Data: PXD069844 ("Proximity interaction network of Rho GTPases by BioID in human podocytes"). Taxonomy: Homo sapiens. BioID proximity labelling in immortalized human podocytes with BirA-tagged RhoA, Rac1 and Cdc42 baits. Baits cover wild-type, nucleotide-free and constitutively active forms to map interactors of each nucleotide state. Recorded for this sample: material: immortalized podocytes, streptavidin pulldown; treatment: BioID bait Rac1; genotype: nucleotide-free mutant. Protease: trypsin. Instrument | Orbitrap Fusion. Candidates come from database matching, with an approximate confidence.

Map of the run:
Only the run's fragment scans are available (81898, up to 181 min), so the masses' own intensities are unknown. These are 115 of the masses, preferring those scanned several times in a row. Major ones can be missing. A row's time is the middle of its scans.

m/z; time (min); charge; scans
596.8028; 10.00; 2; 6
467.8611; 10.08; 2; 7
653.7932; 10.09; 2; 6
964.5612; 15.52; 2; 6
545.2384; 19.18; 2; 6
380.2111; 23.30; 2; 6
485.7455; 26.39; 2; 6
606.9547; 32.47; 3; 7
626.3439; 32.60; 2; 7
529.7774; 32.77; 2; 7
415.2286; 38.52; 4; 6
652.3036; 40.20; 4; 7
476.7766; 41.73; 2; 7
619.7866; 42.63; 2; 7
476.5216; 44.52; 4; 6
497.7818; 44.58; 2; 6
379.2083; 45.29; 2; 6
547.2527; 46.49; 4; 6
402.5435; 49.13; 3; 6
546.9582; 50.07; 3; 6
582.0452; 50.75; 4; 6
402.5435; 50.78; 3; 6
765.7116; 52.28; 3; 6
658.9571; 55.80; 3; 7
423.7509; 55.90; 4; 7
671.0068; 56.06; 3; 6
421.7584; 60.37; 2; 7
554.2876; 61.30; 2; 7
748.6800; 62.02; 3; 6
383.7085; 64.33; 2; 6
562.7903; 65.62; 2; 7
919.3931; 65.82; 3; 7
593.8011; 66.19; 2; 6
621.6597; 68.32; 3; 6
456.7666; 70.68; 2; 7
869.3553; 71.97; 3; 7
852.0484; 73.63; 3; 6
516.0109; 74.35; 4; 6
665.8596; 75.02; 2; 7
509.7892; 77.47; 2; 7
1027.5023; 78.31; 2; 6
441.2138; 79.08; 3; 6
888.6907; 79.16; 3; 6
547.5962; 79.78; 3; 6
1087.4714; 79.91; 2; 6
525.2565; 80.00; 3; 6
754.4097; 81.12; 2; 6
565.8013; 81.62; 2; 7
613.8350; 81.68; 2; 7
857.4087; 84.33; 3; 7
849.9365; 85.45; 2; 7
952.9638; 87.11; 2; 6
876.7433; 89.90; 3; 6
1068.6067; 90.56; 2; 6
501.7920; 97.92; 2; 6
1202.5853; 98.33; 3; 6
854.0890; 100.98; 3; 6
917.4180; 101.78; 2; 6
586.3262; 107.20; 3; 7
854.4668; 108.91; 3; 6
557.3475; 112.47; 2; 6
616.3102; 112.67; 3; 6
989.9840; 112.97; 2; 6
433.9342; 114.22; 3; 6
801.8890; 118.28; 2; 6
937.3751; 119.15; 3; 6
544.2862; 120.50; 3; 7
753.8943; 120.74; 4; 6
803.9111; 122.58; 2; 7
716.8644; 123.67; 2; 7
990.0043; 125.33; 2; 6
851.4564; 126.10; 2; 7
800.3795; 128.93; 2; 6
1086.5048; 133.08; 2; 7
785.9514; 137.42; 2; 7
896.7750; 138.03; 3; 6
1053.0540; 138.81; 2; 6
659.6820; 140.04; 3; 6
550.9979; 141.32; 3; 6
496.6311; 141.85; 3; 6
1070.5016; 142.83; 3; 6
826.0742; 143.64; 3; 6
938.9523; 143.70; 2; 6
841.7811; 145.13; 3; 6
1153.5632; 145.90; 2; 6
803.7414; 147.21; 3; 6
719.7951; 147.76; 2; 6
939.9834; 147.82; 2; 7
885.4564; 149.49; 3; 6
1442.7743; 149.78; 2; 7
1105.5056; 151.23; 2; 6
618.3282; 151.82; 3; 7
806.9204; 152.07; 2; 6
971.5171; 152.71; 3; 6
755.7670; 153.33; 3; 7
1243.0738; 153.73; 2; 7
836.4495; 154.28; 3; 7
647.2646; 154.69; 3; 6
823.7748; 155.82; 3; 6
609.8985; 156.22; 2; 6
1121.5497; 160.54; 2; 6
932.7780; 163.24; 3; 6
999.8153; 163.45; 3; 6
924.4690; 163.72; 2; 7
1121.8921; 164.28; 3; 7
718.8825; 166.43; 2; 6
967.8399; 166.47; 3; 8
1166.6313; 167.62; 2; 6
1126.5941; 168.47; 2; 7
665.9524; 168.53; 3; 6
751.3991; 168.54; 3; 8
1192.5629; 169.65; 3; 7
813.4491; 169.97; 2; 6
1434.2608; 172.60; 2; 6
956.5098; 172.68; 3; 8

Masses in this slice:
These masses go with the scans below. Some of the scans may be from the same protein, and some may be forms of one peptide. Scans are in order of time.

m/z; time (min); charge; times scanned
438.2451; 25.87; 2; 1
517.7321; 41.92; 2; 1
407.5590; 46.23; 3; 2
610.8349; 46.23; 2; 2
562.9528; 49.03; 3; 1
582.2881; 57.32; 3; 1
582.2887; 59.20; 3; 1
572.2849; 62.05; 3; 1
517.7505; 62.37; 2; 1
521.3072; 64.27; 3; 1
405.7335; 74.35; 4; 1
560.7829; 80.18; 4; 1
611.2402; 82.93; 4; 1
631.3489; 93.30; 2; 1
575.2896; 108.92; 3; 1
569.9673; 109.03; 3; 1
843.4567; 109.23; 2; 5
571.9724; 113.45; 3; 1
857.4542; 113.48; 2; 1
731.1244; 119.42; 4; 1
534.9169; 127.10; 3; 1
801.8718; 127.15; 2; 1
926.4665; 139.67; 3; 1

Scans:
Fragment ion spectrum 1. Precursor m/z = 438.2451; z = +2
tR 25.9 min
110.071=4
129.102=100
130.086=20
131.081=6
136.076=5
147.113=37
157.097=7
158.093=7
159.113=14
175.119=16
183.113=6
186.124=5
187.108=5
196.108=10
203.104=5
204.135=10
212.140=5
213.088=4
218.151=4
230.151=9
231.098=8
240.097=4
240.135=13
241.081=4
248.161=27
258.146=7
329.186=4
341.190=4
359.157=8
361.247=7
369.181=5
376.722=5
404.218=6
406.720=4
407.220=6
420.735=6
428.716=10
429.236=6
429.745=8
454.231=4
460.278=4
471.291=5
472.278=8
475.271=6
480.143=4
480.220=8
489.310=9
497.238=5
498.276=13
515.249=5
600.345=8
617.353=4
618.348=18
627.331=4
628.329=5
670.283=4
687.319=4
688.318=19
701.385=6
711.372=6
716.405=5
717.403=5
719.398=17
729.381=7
Assignments: 147.113 y1 +K | 248.161 y2 +T | 361.247 y3 +L | 618.348 y5 +QE | 258.146 b2 +KE | 515.249 b4 +QE | 628.329 b5 +L | 729.381 b6 +T | 129.102 y1-H2O | 130.086 y1-NH3 | 472.278 y4-H2O | 600.345 y5-H2O | 240.135 b2-H2O | 369.181 b3-NH3 | 497.238 b4-H2O | 711.372 b6-H2O | 230.151 a2 | 701.385 a6
Top candidate: KEQELTK (confidence 0.80)
Source protein: Golgin subfamily A member 4 (GOLGA4, Q13439), if the peptide is right

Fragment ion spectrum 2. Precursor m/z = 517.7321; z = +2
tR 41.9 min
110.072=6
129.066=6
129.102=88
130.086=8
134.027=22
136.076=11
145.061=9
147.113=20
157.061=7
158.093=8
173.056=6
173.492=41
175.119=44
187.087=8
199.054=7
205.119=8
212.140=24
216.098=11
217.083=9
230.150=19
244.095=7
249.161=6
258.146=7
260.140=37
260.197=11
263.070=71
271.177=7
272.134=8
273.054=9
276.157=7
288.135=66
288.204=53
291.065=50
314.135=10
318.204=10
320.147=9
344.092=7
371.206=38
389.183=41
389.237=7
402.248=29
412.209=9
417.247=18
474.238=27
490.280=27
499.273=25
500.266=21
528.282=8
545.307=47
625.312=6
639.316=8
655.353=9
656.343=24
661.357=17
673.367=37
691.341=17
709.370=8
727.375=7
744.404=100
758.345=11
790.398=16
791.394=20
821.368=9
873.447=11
Assignments: 175.119 y1 +R | 288.204 y2 +L | 417.247 y3 +E | 545.307 y4 +Q | 673.367 y5 +Q | 744.404 y6 +A | 873.447 y7 +E | 291.065 b2 +C[Carboxymethyl]E | 158.093 y1-NH3 | 271.177 y2-NH3 | 528.282 y4-NH3 | 655.353 y5-H2O | 656.343 y5-NH3 | 727.375 y6-NH3 | 273.054 b2-H2O | 344.092 b3-H2O | 134.027 a1 | 263.070 a2
Top candidate: C[Carboxymethyl]EAQQELR (confidence 0.99)
Source protein: Cytospin-B (SPECC1, Q5M775)

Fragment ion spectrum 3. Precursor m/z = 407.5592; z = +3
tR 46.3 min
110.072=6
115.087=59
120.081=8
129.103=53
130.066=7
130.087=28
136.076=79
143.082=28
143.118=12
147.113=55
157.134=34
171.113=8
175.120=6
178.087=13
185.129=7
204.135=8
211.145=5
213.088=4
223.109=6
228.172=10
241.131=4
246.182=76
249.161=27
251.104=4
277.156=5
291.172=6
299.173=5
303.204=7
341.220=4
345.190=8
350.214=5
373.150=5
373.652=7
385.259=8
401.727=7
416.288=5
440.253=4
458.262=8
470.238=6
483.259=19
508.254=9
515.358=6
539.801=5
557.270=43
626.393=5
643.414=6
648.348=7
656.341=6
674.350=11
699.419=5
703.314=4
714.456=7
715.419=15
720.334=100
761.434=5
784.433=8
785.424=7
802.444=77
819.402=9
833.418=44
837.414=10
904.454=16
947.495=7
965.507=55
Assignments: 147.113 y1 +K | 246.182 y2 +V | 458.262 y4 +PD | 715.419 y6 +TR | 802.444 y7 +S | 401.727 y7^2+ | 965.507 y8 +Y | 483.259 y8^2+ | 539.801 y9^2+ +I | 143.082 b2 +AA | 129.103 y1-H2O | 130.087 y1-NH3 | 440.253 y4-H2O | 299.173 y5-NH3^2+ | 784.433 y7-H2O | 785.424 y7-NH3 | 947.495 y8-H2O | 115.087 a2 | 228.172 a3 | 157.134 AI-CO internal | 185.129 AI internal | 213.088 PD internal | 223.109 YS-CO internal | 249.161 IY-CO internal | 251.104 YS internal | 277.156 IY internal | 345.190 STR internal | 470.238 TRPD internal | 508.254 YSTR internal | 136.076 immonium Y
Top candidate: AAIYSTRPDVK (confidence 0.99)
Source protein: Gamma-adducin (ADD3, Q9UEY8)

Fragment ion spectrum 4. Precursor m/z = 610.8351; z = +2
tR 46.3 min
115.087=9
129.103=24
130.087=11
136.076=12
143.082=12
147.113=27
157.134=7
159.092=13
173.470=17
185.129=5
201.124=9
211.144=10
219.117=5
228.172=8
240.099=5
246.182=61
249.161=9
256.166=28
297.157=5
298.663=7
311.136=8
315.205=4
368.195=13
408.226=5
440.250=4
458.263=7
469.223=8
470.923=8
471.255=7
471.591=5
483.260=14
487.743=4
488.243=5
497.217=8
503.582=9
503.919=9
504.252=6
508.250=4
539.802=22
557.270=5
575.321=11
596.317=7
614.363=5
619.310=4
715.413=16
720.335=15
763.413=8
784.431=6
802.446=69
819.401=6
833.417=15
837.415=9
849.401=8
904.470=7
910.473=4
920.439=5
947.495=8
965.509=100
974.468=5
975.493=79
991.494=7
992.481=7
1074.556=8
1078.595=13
Same neutral mass as scan 3, in a different charge state and at about the same time. Recurring here: scan 3's y1, y2, y4, y6, y7, y8, y8^2+ and y9^2+.
Assignments: 147.113 y1 +K | 246.182 y2 +V | 458.263 y4 +PD | 614.363 y5 +R | 715.413 y6 +T | 802.446 y7 +S | 965.509 y8 +Y | 483.260 y8^2+ | 1078.595 y9 +I | 539.802 y9^2+ | 575.321 y10^2+ +A | 143.082 b2 +AA | 256.166 b3 +I | 763.413 b7 | 975.493 b9 +PD | 1074.556 b10 +V | 129.103 y1-H2O | 130.087 y1-NH3 | 440.250 y4-H2O | 784.431 y7-H2O | 947.495 y8-H2O | 115.087 a2 | 228.172 a3 | 157.134 AI-CO internal | 185.129 AI internal | 508.250 YSTR internal | 136.076 immonium Y
Top candidate: AAIYSTRPDVK (confidence 0.99)
Source protein: Gamma-adducin (ADD3, Q9UEY8)

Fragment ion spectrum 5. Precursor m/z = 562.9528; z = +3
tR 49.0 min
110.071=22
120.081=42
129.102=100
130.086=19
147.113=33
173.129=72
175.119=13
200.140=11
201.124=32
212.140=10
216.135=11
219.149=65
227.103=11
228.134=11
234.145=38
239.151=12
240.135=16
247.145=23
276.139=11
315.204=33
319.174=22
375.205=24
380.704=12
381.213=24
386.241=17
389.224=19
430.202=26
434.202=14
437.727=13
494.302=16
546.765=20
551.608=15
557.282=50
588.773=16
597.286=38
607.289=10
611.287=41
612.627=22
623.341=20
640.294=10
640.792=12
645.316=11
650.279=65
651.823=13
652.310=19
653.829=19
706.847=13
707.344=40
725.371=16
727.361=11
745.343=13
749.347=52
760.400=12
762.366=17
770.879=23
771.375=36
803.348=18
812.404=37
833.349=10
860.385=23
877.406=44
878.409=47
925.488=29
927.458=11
Assignments: 147.113 y1 +K | 234.145 y2 +S | 381.213 y3 +F | 494.302 y4 +L | 623.341 y5 +E | 760.400 y6 +H | 380.704 y6^2+ | 437.727 y7^2+ +N | 651.823 y11^2+ | 927.458 b8 | 597.286 b10^2+ +HE | 653.829 b11^2+ +L | 727.361 b12^2+ +F | 770.879 b13^2+ +S | 129.102 y1-H2O | 130.086 y1-NH3 | 216.135 y2-H2O | 706.847 y12-H2O^2+ | 707.344 y12-NH3^2+ | 771.375 y13-NH3^2+ | 239.151 b2-H2O | 240.135 b2-NH3 | 120.081 b2-H2O^2+ | 588.773 b10-NH3^2+ | 645.316 b11-NH3^2+ | 762.366 b13-NH3^2+ | 557.282 parent-NH3^3+ | 110.071 immonium H
Top candidate: KQQGLEENHELFSK (confidence 0.99)
Source protein: a variant or close relative of Gamma-adducin (ADD3, Q9UEY8)

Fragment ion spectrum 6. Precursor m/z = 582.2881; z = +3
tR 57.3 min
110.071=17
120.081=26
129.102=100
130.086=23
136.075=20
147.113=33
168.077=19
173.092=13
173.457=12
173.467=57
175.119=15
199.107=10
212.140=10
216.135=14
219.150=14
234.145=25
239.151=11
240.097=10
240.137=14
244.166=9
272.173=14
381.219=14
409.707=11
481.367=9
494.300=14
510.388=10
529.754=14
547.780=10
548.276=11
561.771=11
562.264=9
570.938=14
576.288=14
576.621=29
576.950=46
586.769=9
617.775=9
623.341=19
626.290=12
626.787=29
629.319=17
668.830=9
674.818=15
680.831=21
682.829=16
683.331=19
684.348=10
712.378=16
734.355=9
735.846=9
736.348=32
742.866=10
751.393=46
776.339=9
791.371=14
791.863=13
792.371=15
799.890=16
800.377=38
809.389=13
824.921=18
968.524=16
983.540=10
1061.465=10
Assignments: nothing assigned
Top candidate: no reliable match

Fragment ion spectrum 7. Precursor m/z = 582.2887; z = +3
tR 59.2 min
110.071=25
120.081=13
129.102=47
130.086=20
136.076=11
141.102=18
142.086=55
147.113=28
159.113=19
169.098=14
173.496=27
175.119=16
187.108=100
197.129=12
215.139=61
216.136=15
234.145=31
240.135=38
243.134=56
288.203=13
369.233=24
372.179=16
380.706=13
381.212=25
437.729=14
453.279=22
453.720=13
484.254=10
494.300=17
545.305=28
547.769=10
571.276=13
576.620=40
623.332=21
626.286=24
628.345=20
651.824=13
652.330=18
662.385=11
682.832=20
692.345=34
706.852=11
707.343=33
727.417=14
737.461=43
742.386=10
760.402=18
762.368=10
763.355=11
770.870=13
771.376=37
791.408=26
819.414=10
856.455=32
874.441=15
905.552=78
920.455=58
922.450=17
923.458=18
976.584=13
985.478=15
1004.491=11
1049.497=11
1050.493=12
Relative to scan 5, this peptide measures about 58.01 Da heavier. Shared peaks include that scan's y2, y3, y4, y5, y6, y6^2+, y7^2+ and y11^2+. Moved by the same mass, divided by the ion's charge: scan 5's b8 to 985.478, b10^2+ to 626.286, b11^2+ to 682.832.
Assignments: 147.113 y1 +K | 234.145 y2 +S | 381.212 y3 +F | 494.300 y4 +L | 623.332 y5 +E | 760.402 y6 +H | 380.706 y6^2+ | 874.441 y7 +N | 437.729 y7^2+ | 651.824 y11^2+ | 742.386 b6 | 985.478 b8 +EN | 626.286 b10^2+ +HE | 682.832 b11^2+ +L | 129.102 y1-H2O | 130.086 y1-NH3 | 216.136 y2-H2O | 706.852 y12-H2O^2+ | 707.343 y12-NH3^2+ | 770.870 y13-H2O^2+ | 771.376 y13-NH3^2+ | 159.113 a1 | 576.620 parent-NH3^3+ | 372.179 LEE internal | 110.071 immonium H | 120.081 immonium F | 652.330 y11^2+ 13C
Top candidate: K[Carboxymethyl]QQGLEENHELFSK (confidence 0.75)
Source protein: a variant or close relative of Gamma-adducin (ADD3, Q9UEY8), if the peptide is right

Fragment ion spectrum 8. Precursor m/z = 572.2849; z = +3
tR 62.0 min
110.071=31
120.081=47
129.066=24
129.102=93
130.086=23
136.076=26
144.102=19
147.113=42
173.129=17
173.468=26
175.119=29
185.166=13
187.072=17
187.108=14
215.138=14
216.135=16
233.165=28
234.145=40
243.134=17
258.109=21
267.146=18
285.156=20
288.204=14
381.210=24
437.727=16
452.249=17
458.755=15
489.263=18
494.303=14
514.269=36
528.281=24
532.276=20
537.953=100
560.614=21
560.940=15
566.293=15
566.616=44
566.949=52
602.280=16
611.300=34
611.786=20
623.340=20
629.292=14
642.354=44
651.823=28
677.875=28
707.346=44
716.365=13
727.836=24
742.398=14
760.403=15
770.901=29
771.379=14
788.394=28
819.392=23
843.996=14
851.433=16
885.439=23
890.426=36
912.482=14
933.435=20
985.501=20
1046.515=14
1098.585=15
Assignments: 147.113 y1 +K | 234.145 y2 +S | 381.210 y3 +F | 494.303 y4 +L | 623.340 y5 +E | 760.403 y6 +H | 437.727 y7^2+ +N | 651.823 y11^2+ | 285.156 b2 +[Formyl]-KQ | 130.086 y1-NH3 | 216.135 y2-H2O | 742.398 y6-H2O | 707.346 y12-NH3^2+ | 771.379 y13-NH3^2+ | 267.146 b2-H2O | 566.293 b5-NH3 | 602.280 b10-H2O^2+ | 129.102 a1 | 566.616 parent-NH3^3+ | 110.071 immonium H | 120.081 immonium F | 566.949 parent-NH3^3+ 13C
Top candidate: [Formyl]-KQQGLEENHELFSK (confidence 0.50) or K[Formyl]QQGLEENHELFSK (confidence 0.35)
Source protein: a variant or close relative of Gamma-adducin (ADD3, Q9UEY8)

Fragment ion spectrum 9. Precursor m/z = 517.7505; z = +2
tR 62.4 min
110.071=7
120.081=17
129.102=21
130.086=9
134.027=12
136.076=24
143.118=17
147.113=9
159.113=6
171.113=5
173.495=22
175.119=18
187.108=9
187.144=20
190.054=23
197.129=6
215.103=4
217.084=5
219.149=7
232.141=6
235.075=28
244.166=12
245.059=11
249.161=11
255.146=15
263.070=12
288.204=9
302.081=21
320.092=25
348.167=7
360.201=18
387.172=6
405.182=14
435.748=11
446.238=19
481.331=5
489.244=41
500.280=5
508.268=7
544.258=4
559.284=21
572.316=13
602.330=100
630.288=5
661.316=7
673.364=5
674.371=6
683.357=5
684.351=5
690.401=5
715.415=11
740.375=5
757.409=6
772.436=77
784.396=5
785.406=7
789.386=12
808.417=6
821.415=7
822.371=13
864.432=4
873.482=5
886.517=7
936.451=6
Assignments: 175.119 y1 +R | 232.141 y2 +G | 360.201 y3 +Q | 489.244 y4 +E | 602.330 y5 +L | 715.415 y6 +I | 772.436 y7 +G | 873.482 y8 +T | 263.070 b2 +C[Carboxymethyl]T | 320.092 b3 +G | 245.059 b2-H2O | 302.081 b3-H2O | 134.027 a1 | 235.075 a2 | 143.118 GI-CO internal | 171.113 GI internal
Top candidate: C[Carboxymethyl]TGILEQGR (confidence 0.99)
Source protein: Cytospin-B (SPECC1, Q5M775)

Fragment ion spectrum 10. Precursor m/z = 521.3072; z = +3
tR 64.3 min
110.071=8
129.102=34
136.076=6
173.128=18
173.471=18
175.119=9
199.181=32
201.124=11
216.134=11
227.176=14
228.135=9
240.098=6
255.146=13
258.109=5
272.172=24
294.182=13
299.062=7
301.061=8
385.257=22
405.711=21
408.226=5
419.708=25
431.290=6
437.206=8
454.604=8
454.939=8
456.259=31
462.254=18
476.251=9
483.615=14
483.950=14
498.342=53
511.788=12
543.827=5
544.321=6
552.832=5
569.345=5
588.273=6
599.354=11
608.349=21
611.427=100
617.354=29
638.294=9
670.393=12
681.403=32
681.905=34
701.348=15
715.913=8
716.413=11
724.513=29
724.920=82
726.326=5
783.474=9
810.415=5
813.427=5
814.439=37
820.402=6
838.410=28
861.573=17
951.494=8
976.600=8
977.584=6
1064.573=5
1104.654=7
Assignments: 175.119 y1 +R | 272.172 y2 +P | 385.257 y3 +I | 498.342 y4 +I | 611.427 y5 +I | 724.513 y6 +I | 861.573 y7 +H | 431.290 y7^2+ | 976.600 y8 +D | 1104.654 y9 +Q | 552.832 y9^2+ | 617.354 y10^2+ +E | 681.403 y11^2+ +K | 454.604 y11^3+ | 724.920 y12^2+ +S | 483.615 y12^3+ | 201.124 b2 +IS | 701.348 b6 | 838.410 b7 +H | 419.708 b7^2+ | 951.494 b8 +I | 476.251 b8^2+ | 1064.573 b9 +I | 255.146 y2-NH3 | 543.827 y9-H2O^2+ | 544.321 y9-NH3^2+ | 608.349 y10-H2O^2+ | 715.913 y12-H2O^2+ | 820.402 b7-H2O | 173.128 a2 | 810.415 a7 | 199.181 II-CO internal | 216.134 SK internal | 227.176 II internal | 110.071 immonium H | 454.939 y11^3+ 13C | 483.950 y12^3+ 13C | 681.905 y11^2+ 13C | 716.413 y12-H2O^2+ 13C
Top candidate: ISKEQDHIIIIPR (confidence 0.99)
Source protein: Gamma-adducin (ADD3, Q9UEY8)
Probable second peptide in the scan: QEITLPPSR [z=2] - 258.109 b2 | 456.259 y4 | 569.345 y5 | 670.393 y6 | 783.474 y7

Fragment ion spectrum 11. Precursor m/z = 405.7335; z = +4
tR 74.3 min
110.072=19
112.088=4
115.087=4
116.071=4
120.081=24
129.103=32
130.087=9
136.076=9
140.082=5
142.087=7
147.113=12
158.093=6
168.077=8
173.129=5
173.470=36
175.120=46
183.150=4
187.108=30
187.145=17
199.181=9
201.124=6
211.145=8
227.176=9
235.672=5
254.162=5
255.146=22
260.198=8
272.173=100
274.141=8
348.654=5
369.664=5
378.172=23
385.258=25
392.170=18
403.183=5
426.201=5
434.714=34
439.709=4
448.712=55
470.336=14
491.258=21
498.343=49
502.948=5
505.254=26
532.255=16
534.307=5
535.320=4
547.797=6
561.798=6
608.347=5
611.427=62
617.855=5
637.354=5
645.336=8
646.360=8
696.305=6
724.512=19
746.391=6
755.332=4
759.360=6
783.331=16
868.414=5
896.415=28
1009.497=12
Relative to scan 10, this peptide measures about 58.01 Da heavier. The peaks in common include that scan's b2, y1, y2, y3, y4, y5 and y6. Moved by the same mass, divided by the ion's charge: that scan's b6 to 759.360, b7 to 896.415, b7^2+ to 448.712, b8 to 1009.497, b8^2+ to 505.254.
Assignments: 175.120 y1 +R | 272.173 y2 +P | 385.258 y3 +I | 498.343 y4 +I | 611.427 y5 +I | 724.512 y6 +I | 502.948 y12^3+ | 201.124 b2 +IS | 759.360 b6 | 896.415 b7 +H | 448.712 b7^2+ | 1009.497 b8 +I | 505.254 b8^2+ | 561.798 b9^2+ +I | 158.093 y1-NH3 | 254.162 y2-H2O | 255.146 y2-NH3 | 608.347 y10-H2O^2+ | 439.709 b7-H2O^2+ | 173.129 a2 | 183.150 IP-CO internal | 199.181 II-CO internal | 211.145 IP internal | 227.176 II internal | 274.141 SK[Carboxymethyl] internal | 403.183 SK[Carboxymethyl]E internal | 110.072 immonium H | 112.088 immonium R-NH3
Top candidate: ISK[Carboxymethyl]EQDHIIIIPR (confidence 0.55)
Source protein: Gamma-adducin (ADD3, Q9UEY8), if the peptide is right

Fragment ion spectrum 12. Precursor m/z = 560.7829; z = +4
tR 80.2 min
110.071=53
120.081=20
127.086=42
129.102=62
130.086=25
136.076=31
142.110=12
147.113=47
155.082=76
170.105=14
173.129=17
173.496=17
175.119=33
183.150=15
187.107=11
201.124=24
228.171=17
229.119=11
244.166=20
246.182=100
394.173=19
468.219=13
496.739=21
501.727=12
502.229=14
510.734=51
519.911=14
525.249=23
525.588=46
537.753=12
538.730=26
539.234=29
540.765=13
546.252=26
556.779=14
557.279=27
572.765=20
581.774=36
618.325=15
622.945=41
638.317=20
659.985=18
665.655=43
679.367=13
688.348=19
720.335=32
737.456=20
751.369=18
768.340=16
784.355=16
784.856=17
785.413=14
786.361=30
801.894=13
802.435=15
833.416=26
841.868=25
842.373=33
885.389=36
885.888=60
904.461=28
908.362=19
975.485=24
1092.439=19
Compared with scan 3, this peptide measures about 1019.45 Da heavier. Shared peaks include scan 3's y1, y2 and y7.
Assignments: 147.113 y1 +K | 246.182 y2 +V | 802.435 y7 | 679.367 y12^2+ | 785.413 y14^2+ +S[Formyl]P | 229.119 b2 +ID | 786.361 b7 | 510.734 b9^2+ +PH | 546.252 b10^2+ +A | 581.774 b11^2+ +A | 638.317 b12^2+ +I | 665.655 b18^3+ | 129.102 y1-H2O | 130.086 y1-NH3 | 228.171 y2-H2O | 768.340 b7-H2O | 501.727 b9-H2O^2+ | 572.765 b11-H2O^2+ | 201.124 a2 | 110.071 immonium H | 120.081 immonium F | 136.076 immonium Y | 502.229 b9-H2O^2+ 13C
Top candidate: IDHTGFS[Formyl]PHAAIYSTRPDVK (confidence 0.60) or [Formyl]-IDHTGFSPHAAIYSTRPDVK (confidence 0.25)
Source protein: Gamma-adducin (ADD3, Q9UEY8)

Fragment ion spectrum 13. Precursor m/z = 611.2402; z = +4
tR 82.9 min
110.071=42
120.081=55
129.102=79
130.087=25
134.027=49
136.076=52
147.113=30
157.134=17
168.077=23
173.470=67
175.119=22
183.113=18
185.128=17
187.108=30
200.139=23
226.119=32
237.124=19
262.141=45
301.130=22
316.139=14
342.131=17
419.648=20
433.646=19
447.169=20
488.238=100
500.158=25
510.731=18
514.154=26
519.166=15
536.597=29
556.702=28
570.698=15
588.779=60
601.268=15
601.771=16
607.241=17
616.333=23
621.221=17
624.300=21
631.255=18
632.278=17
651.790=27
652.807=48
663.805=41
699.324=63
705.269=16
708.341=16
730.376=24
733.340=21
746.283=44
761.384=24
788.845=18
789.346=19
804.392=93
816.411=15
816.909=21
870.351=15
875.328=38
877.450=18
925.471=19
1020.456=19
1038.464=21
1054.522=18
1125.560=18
Assignments: nothing assigned
Top candidate: no peptide assigned

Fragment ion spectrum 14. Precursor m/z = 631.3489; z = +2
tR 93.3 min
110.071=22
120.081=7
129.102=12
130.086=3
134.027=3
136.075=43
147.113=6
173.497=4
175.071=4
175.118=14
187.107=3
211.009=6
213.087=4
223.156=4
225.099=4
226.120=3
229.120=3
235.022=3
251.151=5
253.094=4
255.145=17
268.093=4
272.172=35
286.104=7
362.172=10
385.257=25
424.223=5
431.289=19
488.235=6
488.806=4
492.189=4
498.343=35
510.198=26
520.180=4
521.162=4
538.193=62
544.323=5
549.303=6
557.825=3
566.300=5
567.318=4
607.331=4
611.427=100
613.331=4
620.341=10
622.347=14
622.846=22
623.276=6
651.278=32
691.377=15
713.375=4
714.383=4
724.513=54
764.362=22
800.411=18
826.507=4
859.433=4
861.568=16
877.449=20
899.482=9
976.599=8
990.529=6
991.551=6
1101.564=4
Compared with scan 10, this peptide measures about 300.22 Da lighter. The peaks in common include scan 10's y2, y3, y4, y5, y6, y7, y7^2+ and y8. Moved by the same mass: scan 10's b7 to 538.193 (b4 here), b8 to 651.278 (b5 here), b9 to 764.362 (b6 here).
Assignments: 175.118 y1 +R | 272.172 y2 +P | 385.257 y3 +I | 498.343 y4 +I | 611.427 y5 +I | 724.513 y6 +I | 861.568 y7 +H | 431.289 y7^2+ | 976.599 y8 +D | 488.806 y8^2+ | 286.104 b2 +[Formyl]-EQ | 538.193 b4 +DH | 651.278 b5 +I | 764.362 b6 +I | 877.449 b7 +I | 990.529 b8 +I | 255.145 y2-NH3 | 544.323 y9-NH3^2+ | 268.093 b2-H2O | 520.180 b4-H2O | 521.162 b4-NH3 | 859.433 b7-H2O | 510.198 a4 | 622.347 parent-H2O^2+ | 622.846 parent-NH3^2+ | 223.156 HI-CO internal | 225.099 DH-CO internal | 251.151 HI internal | 253.094 DH internal | 110.071 immonium H
Top candidate: [Formyl]-EQDHIIIIPR (confidence 0.85)
Source protein: Gamma-adducin (ADD3, Q9UEY8)

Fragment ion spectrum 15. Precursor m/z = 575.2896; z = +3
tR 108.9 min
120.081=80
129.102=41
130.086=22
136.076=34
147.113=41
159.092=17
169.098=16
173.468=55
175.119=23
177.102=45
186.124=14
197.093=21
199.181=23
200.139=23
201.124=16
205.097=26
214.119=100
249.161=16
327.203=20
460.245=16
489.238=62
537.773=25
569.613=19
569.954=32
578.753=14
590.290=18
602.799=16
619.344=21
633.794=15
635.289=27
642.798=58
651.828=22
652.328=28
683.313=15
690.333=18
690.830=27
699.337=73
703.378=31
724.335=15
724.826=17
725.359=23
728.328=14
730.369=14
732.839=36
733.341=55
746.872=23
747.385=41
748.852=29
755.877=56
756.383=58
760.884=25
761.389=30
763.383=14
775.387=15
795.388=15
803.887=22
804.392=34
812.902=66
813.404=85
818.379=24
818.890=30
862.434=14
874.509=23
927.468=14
Assignments: 147.113 y1 +K | 619.344 y6 | 642.798 y12^2+ | 699.337 y13^2+ +I | 755.877 y14^2+ +I | 812.902 y15^2+ +N | 214.119 b2 +VN | 327.203 b3 +I | 129.102 y1-H2O | 130.086 y1-NH3 | 730.369 y7-NH3 | 633.794 y12-H2O^2+ | 690.333 y13-H2O^2+ | 690.830 y13-NH3^2+ | 746.872 y14-H2O^2+ | 803.887 y15-H2O^2+ | 804.392 y15-NH3^2+ | 197.093 b2-NH3 | 186.124 a2 | 569.613 parent-NH3^3+ | 862.434 parent^2+ | 756.383 y14^2+ 13C | 813.404 y15^2+ 13C
Top candidate: VNIIGEVVDQGSTNLK + a calcium ion in place of two protons (+37.947 Da) (site open) (confidence 0.40)
Source protein: Gamma-adducin (ADD3, Q9UEY8), if the peptide is right

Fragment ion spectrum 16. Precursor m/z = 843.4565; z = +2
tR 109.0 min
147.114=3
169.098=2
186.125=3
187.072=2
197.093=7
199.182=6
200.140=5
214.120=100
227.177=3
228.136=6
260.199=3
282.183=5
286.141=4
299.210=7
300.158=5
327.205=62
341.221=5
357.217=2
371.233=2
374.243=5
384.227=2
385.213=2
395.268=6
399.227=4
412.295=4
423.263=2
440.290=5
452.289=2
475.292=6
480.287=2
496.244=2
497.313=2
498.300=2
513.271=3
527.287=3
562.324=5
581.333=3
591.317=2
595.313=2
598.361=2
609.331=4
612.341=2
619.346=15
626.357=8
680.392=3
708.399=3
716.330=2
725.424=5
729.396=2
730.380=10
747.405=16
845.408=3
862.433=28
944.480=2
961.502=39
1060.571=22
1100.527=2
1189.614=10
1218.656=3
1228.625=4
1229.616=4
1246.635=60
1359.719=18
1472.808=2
Assignments: 147.114 y1 +K | 260.199 y2 +L | 374.243 y3 +N | 475.292 y4 +T | 562.324 y5 +S | 619.346 y6 +G | 747.405 y7 +Q | 862.433 y8 +D | 961.502 y9 +V | 1060.571 y10 +V | 1189.614 y11 +E | 595.313 y11^2+ | 1246.635 y12 +G | 1359.719 y13 +I | 1472.808 y14 +I | 214.120 b2 +VN | 327.205 b3 +I | 440.290 b4 +I | 497.313 b5 +G | 626.357 b6 +E | 725.424 b7 +V | 357.217 y3-NH3 | 729.396 y7-H2O | 730.380 y7-NH3 | 845.408 y8-NH3 | 944.480 y9-NH3 | 1228.625 y12-H2O | 1229.616 y12-NH3 | 197.093 b2-NH3 | 423.263 b4-NH3 | 480.287 b5-NH3 | 609.331 b6-NH3 | 708.399 b7-NH3 | 186.125 a2 | 299.210 a3 | 412.295 a4 | 598.361 a6 | 187.072 GE internal | 199.182 II-CO internal | 200.140 NI-CO internal | 227.177 II internal | 228.136 NI internal | 286.141 GEV internal | 300.158 IGE internal | 341.221 NII internal | 385.213 GEVV internal | 399.227 IGEV internal
Top candidate: VNIIGEVVDQGSTNLK (confidence 0.99)
Source protein: Gamma-adducin (ADD3, Q9UEY8)

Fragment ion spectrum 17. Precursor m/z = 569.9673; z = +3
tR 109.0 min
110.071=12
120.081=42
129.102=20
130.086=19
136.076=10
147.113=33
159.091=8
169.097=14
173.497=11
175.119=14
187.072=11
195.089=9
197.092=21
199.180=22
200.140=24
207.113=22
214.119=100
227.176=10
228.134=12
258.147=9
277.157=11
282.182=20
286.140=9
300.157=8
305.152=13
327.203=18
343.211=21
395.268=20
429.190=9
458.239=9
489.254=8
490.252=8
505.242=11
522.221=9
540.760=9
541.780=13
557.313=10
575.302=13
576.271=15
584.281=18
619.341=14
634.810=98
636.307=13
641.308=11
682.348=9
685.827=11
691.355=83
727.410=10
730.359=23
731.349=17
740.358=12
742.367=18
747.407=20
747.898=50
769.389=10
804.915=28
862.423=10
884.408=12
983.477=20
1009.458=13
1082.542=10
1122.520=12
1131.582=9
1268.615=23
Compared with scan 16, the neutral mass is about 21.98 Da heavier. Recurring here: scan 16's b2, b3, y1, y6 and y7. Moved by the same mass: scan 16's y8 to 884.408, y9 to 983.477, y10 to 1082.542, y12 to 1268.615.
Assignments: 147.113 y1 +K | 619.341 y6 | 747.407 y7 +Q | 884.408 y8 +D[Cation:Na] | 983.477 y9 +V | 1082.542 y10 +V | 541.780 y10^2+ | 1268.615 y12 +GE | 634.810 y12^2+ | 691.355 y13^2+ +I | 747.898 y14^2+ +I | 804.915 y15^2+ +N | 214.119 b2 +VN | 327.203 b3 +I | 129.102 y1-H2O | 130.086 y1-NH3 | 682.348 y13-H2O^2+ | 197.092 b2-NH3 | 187.072 GE internal | 199.180 II-CO internal | 200.140 NI-CO internal | 227.176 II internal | 228.134 NI internal | 286.140 GEV internal | 300.157 IGE internal
Top candidate: VNIIGEVVDQGSTNLK plus a sodium ion in place of a proton (+21.982 Da), site not determined (confidence 0.90)
Source protein: Gamma-adducin (ADD3, Q9UEY8)

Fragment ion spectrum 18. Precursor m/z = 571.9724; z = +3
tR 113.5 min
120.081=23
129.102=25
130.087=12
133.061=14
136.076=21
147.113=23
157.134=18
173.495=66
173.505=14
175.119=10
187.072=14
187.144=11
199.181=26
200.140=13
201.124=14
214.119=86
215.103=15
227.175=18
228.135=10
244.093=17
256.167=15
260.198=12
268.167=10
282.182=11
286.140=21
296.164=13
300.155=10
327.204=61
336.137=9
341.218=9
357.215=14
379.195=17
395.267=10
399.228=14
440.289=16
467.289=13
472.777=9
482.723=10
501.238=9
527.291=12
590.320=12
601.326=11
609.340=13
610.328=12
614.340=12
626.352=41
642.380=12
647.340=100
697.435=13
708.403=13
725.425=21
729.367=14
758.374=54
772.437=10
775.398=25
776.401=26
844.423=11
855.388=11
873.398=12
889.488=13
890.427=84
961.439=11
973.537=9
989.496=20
Relative to scan 16, this peptide measures about 28.00 Da heavier. Recurring here: that scan's b2, b3, b4, b6, b7, y1 and y2. Moved by the same mass: scan 16's y5 to 590.320, y6 to 647.340, y7 to 775.398, y8 to 890.427, y9 to 989.496.
Assignments: 147.113 y1 +K | 260.198 y2 +L | 590.320 y5 +S[Formyl]TN | 647.340 y6 +G | 775.398 y7 +Q | 890.427 y8 +D | 989.496 y9 +V | 214.119 b2 +VN | 327.204 b3 +I | 440.289 b4 +I | 626.352 b6 +GE | 725.425 b7 +V | 129.102 y1-H2O | 130.087 y1-NH3 | 357.215 y3-NH3 | 758.374 y7-NH3 | 379.195 y7-H2O^2+ | 873.398 y8-NH3 | 708.403 b7-NH3 | 187.072 GE internal | 199.181 II-CO internal | 200.140 NI-CO internal | 215.103 VD internal | 227.175 II internal | 228.135 NI internal | 244.093 DQ internal | 286.140 GEV internal | 300.155 IGE internal | 341.218 NII internal | 399.228 IGEV internal
Top candidate: VNIIGEVVDQGS[Formyl]TNLK (confidence 0.65) or VNIIGEVVDQGST[Formyl]NLK (confidence 0.25)
Source protein: Gamma-adducin (ADD3, Q9UEY8)

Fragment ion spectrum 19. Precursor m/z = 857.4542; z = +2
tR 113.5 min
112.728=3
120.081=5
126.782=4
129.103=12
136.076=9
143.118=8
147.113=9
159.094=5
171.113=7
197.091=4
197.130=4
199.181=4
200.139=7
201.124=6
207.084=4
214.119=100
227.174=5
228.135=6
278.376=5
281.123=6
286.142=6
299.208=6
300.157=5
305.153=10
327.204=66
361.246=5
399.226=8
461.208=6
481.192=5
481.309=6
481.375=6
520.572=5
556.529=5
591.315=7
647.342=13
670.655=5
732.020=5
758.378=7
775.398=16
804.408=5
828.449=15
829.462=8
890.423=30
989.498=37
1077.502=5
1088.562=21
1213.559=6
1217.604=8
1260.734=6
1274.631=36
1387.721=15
Relative to scan 16, this peptide measures about 28.00 Da heavier. The peaks in common include scan 16's b2, b3 and y1. Moved by the same mass: that scan's y6 to 647.342, y7 to 775.398, y8 to 890.423, y9 to 989.498, y10 to 1088.562.
Assignments: 147.113 y1 +K | 647.342 y6 | 775.398 y7 +Q | 890.423 y8 +D | 989.498 y9 +V | 1088.562 y10 +V | 1217.604 y11 +E | 1274.631 y12 +G | 1387.721 y13 +I | 214.119 b2 +VN | 327.204 b3 +I | 129.103 y1-H2O | 758.378 y7-NH3 | 197.091 b2-NH3 | 299.208 a3 | 143.118 IG-CO internal | 171.113 IG internal | 199.181 II-CO internal | 200.139 NI-CO internal | 227.174 II internal | 228.135 NI internal | 286.142 GEV internal | 300.157 IGE internal | 399.226 IGEV internal
Top candidate: VNIIGEVVDQGS[Formyl]TNLK (confidence 0.60) or VNIIGEVVDQGST[Formyl]NLK (confidence 0.25)
Source protein: Gamma-adducin (ADD3, Q9UEY8)

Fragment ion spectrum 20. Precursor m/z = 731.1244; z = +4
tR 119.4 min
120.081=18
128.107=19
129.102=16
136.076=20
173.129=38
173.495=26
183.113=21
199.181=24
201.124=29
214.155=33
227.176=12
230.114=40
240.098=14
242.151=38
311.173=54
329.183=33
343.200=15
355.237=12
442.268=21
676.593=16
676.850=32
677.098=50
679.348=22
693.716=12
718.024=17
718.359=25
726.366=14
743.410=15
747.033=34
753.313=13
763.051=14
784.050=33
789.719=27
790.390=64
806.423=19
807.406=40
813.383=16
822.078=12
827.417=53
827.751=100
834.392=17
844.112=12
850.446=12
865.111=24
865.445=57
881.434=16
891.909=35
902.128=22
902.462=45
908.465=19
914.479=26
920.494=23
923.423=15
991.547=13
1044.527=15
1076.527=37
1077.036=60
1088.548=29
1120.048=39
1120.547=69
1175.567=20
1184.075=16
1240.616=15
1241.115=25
Assignments: 679.348 y5 | 807.406 y6 +Q | 920.494 y7 +I | 1076.527 y17^2+ | 718.024 y17^3+ | 1120.048 y18^2+ +S | 747.033 y18^3+ | 1184.075 y19^2+ +Q | 789.719 y19^3+ | 1240.616 y20^2+ +L | 827.417 y20^3+ | 865.111 y21^3+ +I | 201.124 b2 +VT | 329.183 b3 +Q | 442.268 b4 +I | 129.102 y1-H2O | 743.410 y6-CH4SO | 1044.527 y17-CH4SO^2+ | 1175.567 y19-NH3^2+ | 183.113 b2-H2O | 311.173 b3-H2O | 173.129 a2 | 343.200 TQI internal | 355.237 QIL internal | 120.081 immonium F | 718.359 y17^3+ 13C | 827.751 y20^3+ 13C | 865.445 y21^3+ 13C | 1077.036 y17^2+ 13C | 1120.547 y18^2+ 13C | 1241.115 y20^2+ 13C
Top candidate: VTQILQSPAFREDLEC[Carboxymethyl]LIQEQM[Oxidation]KK (confidence 0.90)
Source protein: Gamma-adducin (ADD3, Q9UEY8)

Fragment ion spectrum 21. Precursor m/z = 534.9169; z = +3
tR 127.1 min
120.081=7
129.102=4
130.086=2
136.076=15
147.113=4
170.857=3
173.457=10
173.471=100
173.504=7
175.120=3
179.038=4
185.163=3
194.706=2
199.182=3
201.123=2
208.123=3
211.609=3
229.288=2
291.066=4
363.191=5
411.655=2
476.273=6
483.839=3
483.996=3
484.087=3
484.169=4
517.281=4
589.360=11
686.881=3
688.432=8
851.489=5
Assignments: 147.113 y1 +K | 363.191 y3 +SE | 476.273 y4 +L | 589.360 y5 +L | 688.432 y6 +V | 851.489 y7 +Y | 291.066 b2 +C[Carboxymethyl]E | 129.102 y1-H2O | 130.086 y1-NH3 | 120.081 immonium F | 136.076 immonium Y
Top candidate: C[Carboxymethyl]EFQDAYVLLSEK (confidence 0.99)
Source protein: 60 kDa heat shock protein, mitochondrial (HSPD1, P10809)

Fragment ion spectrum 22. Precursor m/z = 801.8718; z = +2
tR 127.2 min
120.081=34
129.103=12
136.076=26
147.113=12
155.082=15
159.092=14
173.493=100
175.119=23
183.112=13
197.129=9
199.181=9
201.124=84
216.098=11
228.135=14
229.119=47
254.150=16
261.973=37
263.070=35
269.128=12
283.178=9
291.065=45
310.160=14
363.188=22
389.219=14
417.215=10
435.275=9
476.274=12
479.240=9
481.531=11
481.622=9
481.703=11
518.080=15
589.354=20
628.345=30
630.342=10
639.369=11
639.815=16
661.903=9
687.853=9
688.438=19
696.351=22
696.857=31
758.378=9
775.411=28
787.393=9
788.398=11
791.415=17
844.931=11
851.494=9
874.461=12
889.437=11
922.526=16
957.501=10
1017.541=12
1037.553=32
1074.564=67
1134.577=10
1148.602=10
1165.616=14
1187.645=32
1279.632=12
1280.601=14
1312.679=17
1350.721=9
Same neutral mass as scan 21, at another charge and at about the same time. Recurring here: that scan's b2, y1, y3, y4, y5 and y7.
Assignments: 147.113 y1 +K | 363.188 y3 +SE | 476.274 y4 +L | 589.354 y5 +L | 851.494 y7 +YV | 922.526 y8 +A | 1037.553 y9 +D | 1165.616 y10 +Q | 1312.679 y11 +F | 291.065 b2 +C[Carboxymethyl]E | 129.103 y1-H2O | 263.070 a2 | 120.081 immonium F | 136.076 immonium Y
Top candidate: C[Carboxymethyl]EFQDAYVLLSEK (confidence 0.99)
Source protein: 60 kDa heat shock protein, mitochondrial (HSPD1, P10809)

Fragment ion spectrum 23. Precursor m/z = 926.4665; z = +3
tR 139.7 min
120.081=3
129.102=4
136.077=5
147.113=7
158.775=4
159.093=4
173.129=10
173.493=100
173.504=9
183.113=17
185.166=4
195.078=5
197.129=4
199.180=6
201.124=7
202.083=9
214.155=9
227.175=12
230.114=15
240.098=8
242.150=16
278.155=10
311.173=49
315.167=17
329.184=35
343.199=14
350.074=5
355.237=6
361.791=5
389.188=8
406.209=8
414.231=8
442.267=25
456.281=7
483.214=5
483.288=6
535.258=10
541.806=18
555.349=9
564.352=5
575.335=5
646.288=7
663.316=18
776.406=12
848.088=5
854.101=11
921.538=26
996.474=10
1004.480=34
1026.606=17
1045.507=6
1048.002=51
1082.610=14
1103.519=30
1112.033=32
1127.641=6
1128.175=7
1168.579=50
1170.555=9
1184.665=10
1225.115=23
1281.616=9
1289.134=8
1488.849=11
Relative to scan 20, this peptide measures about 144.09 Da lighter. The peaks in common include scan 20's b2, b3 and b4. Moved by the same mass, divided by the ion's charge: that scan's y5 to 535.258 (y4 here), y6 to 663.316 (y5 here), y7 to 776.406 (y6 here), y17^2+ to 1004.480 (y16^2+ here), y18^2+ to 1048.002 (y17^2+ here).
Assignments: 147.113 y1 +K | 278.155 y2 +M | 406.209 y3 +Q | 535.258 y4 +E | 663.316 y5 +Q | 776.406 y6 +I | 1004.480 y16^2+ | 1048.002 y17^2+ +S | 1112.033 y18^2+ +Q | 1168.579 y19^2+ +L | 1225.115 y20^2+ +I | 1289.134 y21^2+ +Q | 201.124 b2 +VT | 329.184 b3 +Q | 442.267 b4 +I | 555.349 b5 +L | 129.102 y1-H2O | 389.188 y3-NH3 | 646.288 y5-NH3 | 1103.519 y18-NH3^2+ | 183.113 b2-H2O | 311.173 b3-H2O | 173.129 a2 | 199.180 IL-CO internal | 214.155 QI-CO internal | 227.175 IL internal | 230.114 TQ internal | 242.150 QI internal | 343.199 TQI internal | 355.237 QIL internal | 456.281 TQIL internal | 120.081 immonium F
Top candidate: VTQILQSPAFREDLEC[Carboxymethyl]LIQEQMK (confidence 0.99)
Source protein: Gamma-adducin (ADD3, Q9UEY8)

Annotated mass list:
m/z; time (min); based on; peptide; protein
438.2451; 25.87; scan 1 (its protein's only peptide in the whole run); KEQELTK (uncertain); GOLGA4, if the peptide is right (rests on one peptide)
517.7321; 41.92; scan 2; C[Carboxymethyl]EAQQELR; SPECC1
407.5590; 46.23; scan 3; AAIYSTRPDVK; ADD3
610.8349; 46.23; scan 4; AAIYSTRPDVK; ADD3
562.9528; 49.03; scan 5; KQQGLEENHELFSK; a variant or close relative of ADD3
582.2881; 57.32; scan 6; no label; -
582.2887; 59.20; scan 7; K[Carboxymethyl]QQGLEENHELFSK (uncertain); a variant or close relative of ADD3, if the peptide is right
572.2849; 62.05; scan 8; [Formyl]-KQQGLEENHELFSK (site uncertain); a variant or close relative of ADD3
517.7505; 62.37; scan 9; C[Carboxymethyl]TGILEQGR; SPECC1
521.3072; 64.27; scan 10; ISKEQDHIIIIPR; ADD3
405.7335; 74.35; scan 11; ISK[Carboxymethyl]EQDHIIIIPR (uncertain); ADD3, if the peptide is right
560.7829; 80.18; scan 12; IDHTGFS[Formyl]PHAAIYSTRPDVK (site uncertain); ADD3
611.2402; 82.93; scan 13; no label; -
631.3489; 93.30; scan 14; [Formyl]-EQDHIIIIPR; ADD3
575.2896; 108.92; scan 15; VNIIGEVVDQGSTNLK and a calcium ion in place of two protons (+37.947 Da), position not fixed by the fragments (only a guess); ADD3, if the peptide is right
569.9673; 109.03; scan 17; VNIIGEVVDQGSTNLK, carrying a sodium ion in place of a proton (+21.982 Da) at an undetermined site; ADD3
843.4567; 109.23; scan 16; VNIIGEVVDQGSTNLK; ADD3
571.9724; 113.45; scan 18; VNIIGEVVDQGS[Formyl]TNLK (site uncertain); ADD3
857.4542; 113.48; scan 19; VNIIGEVVDQGS[Formyl]TNLK (site uncertain); ADD3
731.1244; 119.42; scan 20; VTQILQSPAFREDLEC[Carboxymethyl]LIQEQM[Oxidation]KK; ADD3
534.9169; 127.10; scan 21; C[Carboxymethyl]EFQDAYVLLSEK; HSPD1
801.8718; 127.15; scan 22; C[Carboxymethyl]EFQDAYVLLSEK; HSPD1
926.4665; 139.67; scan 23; VTQILQSPAFREDLEC[Carboxymethyl]LIQEQMK; ADD3

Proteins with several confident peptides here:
- Scans 2 and 9: 2 peptides of Cytospin-B (SPECC1, Q5M775). These scans cover residues 470-478 and 740-747 of its 1068 residues.
- Scans 3, 4, 5, 8, 10, 12, 14, 16, 17, 18, 19, 20 and 23: 8 peptides of Gamma-adducin (ADD3, Q9UEY8) or of its close relatives. Scans 7, 11 and 15 may belong here too.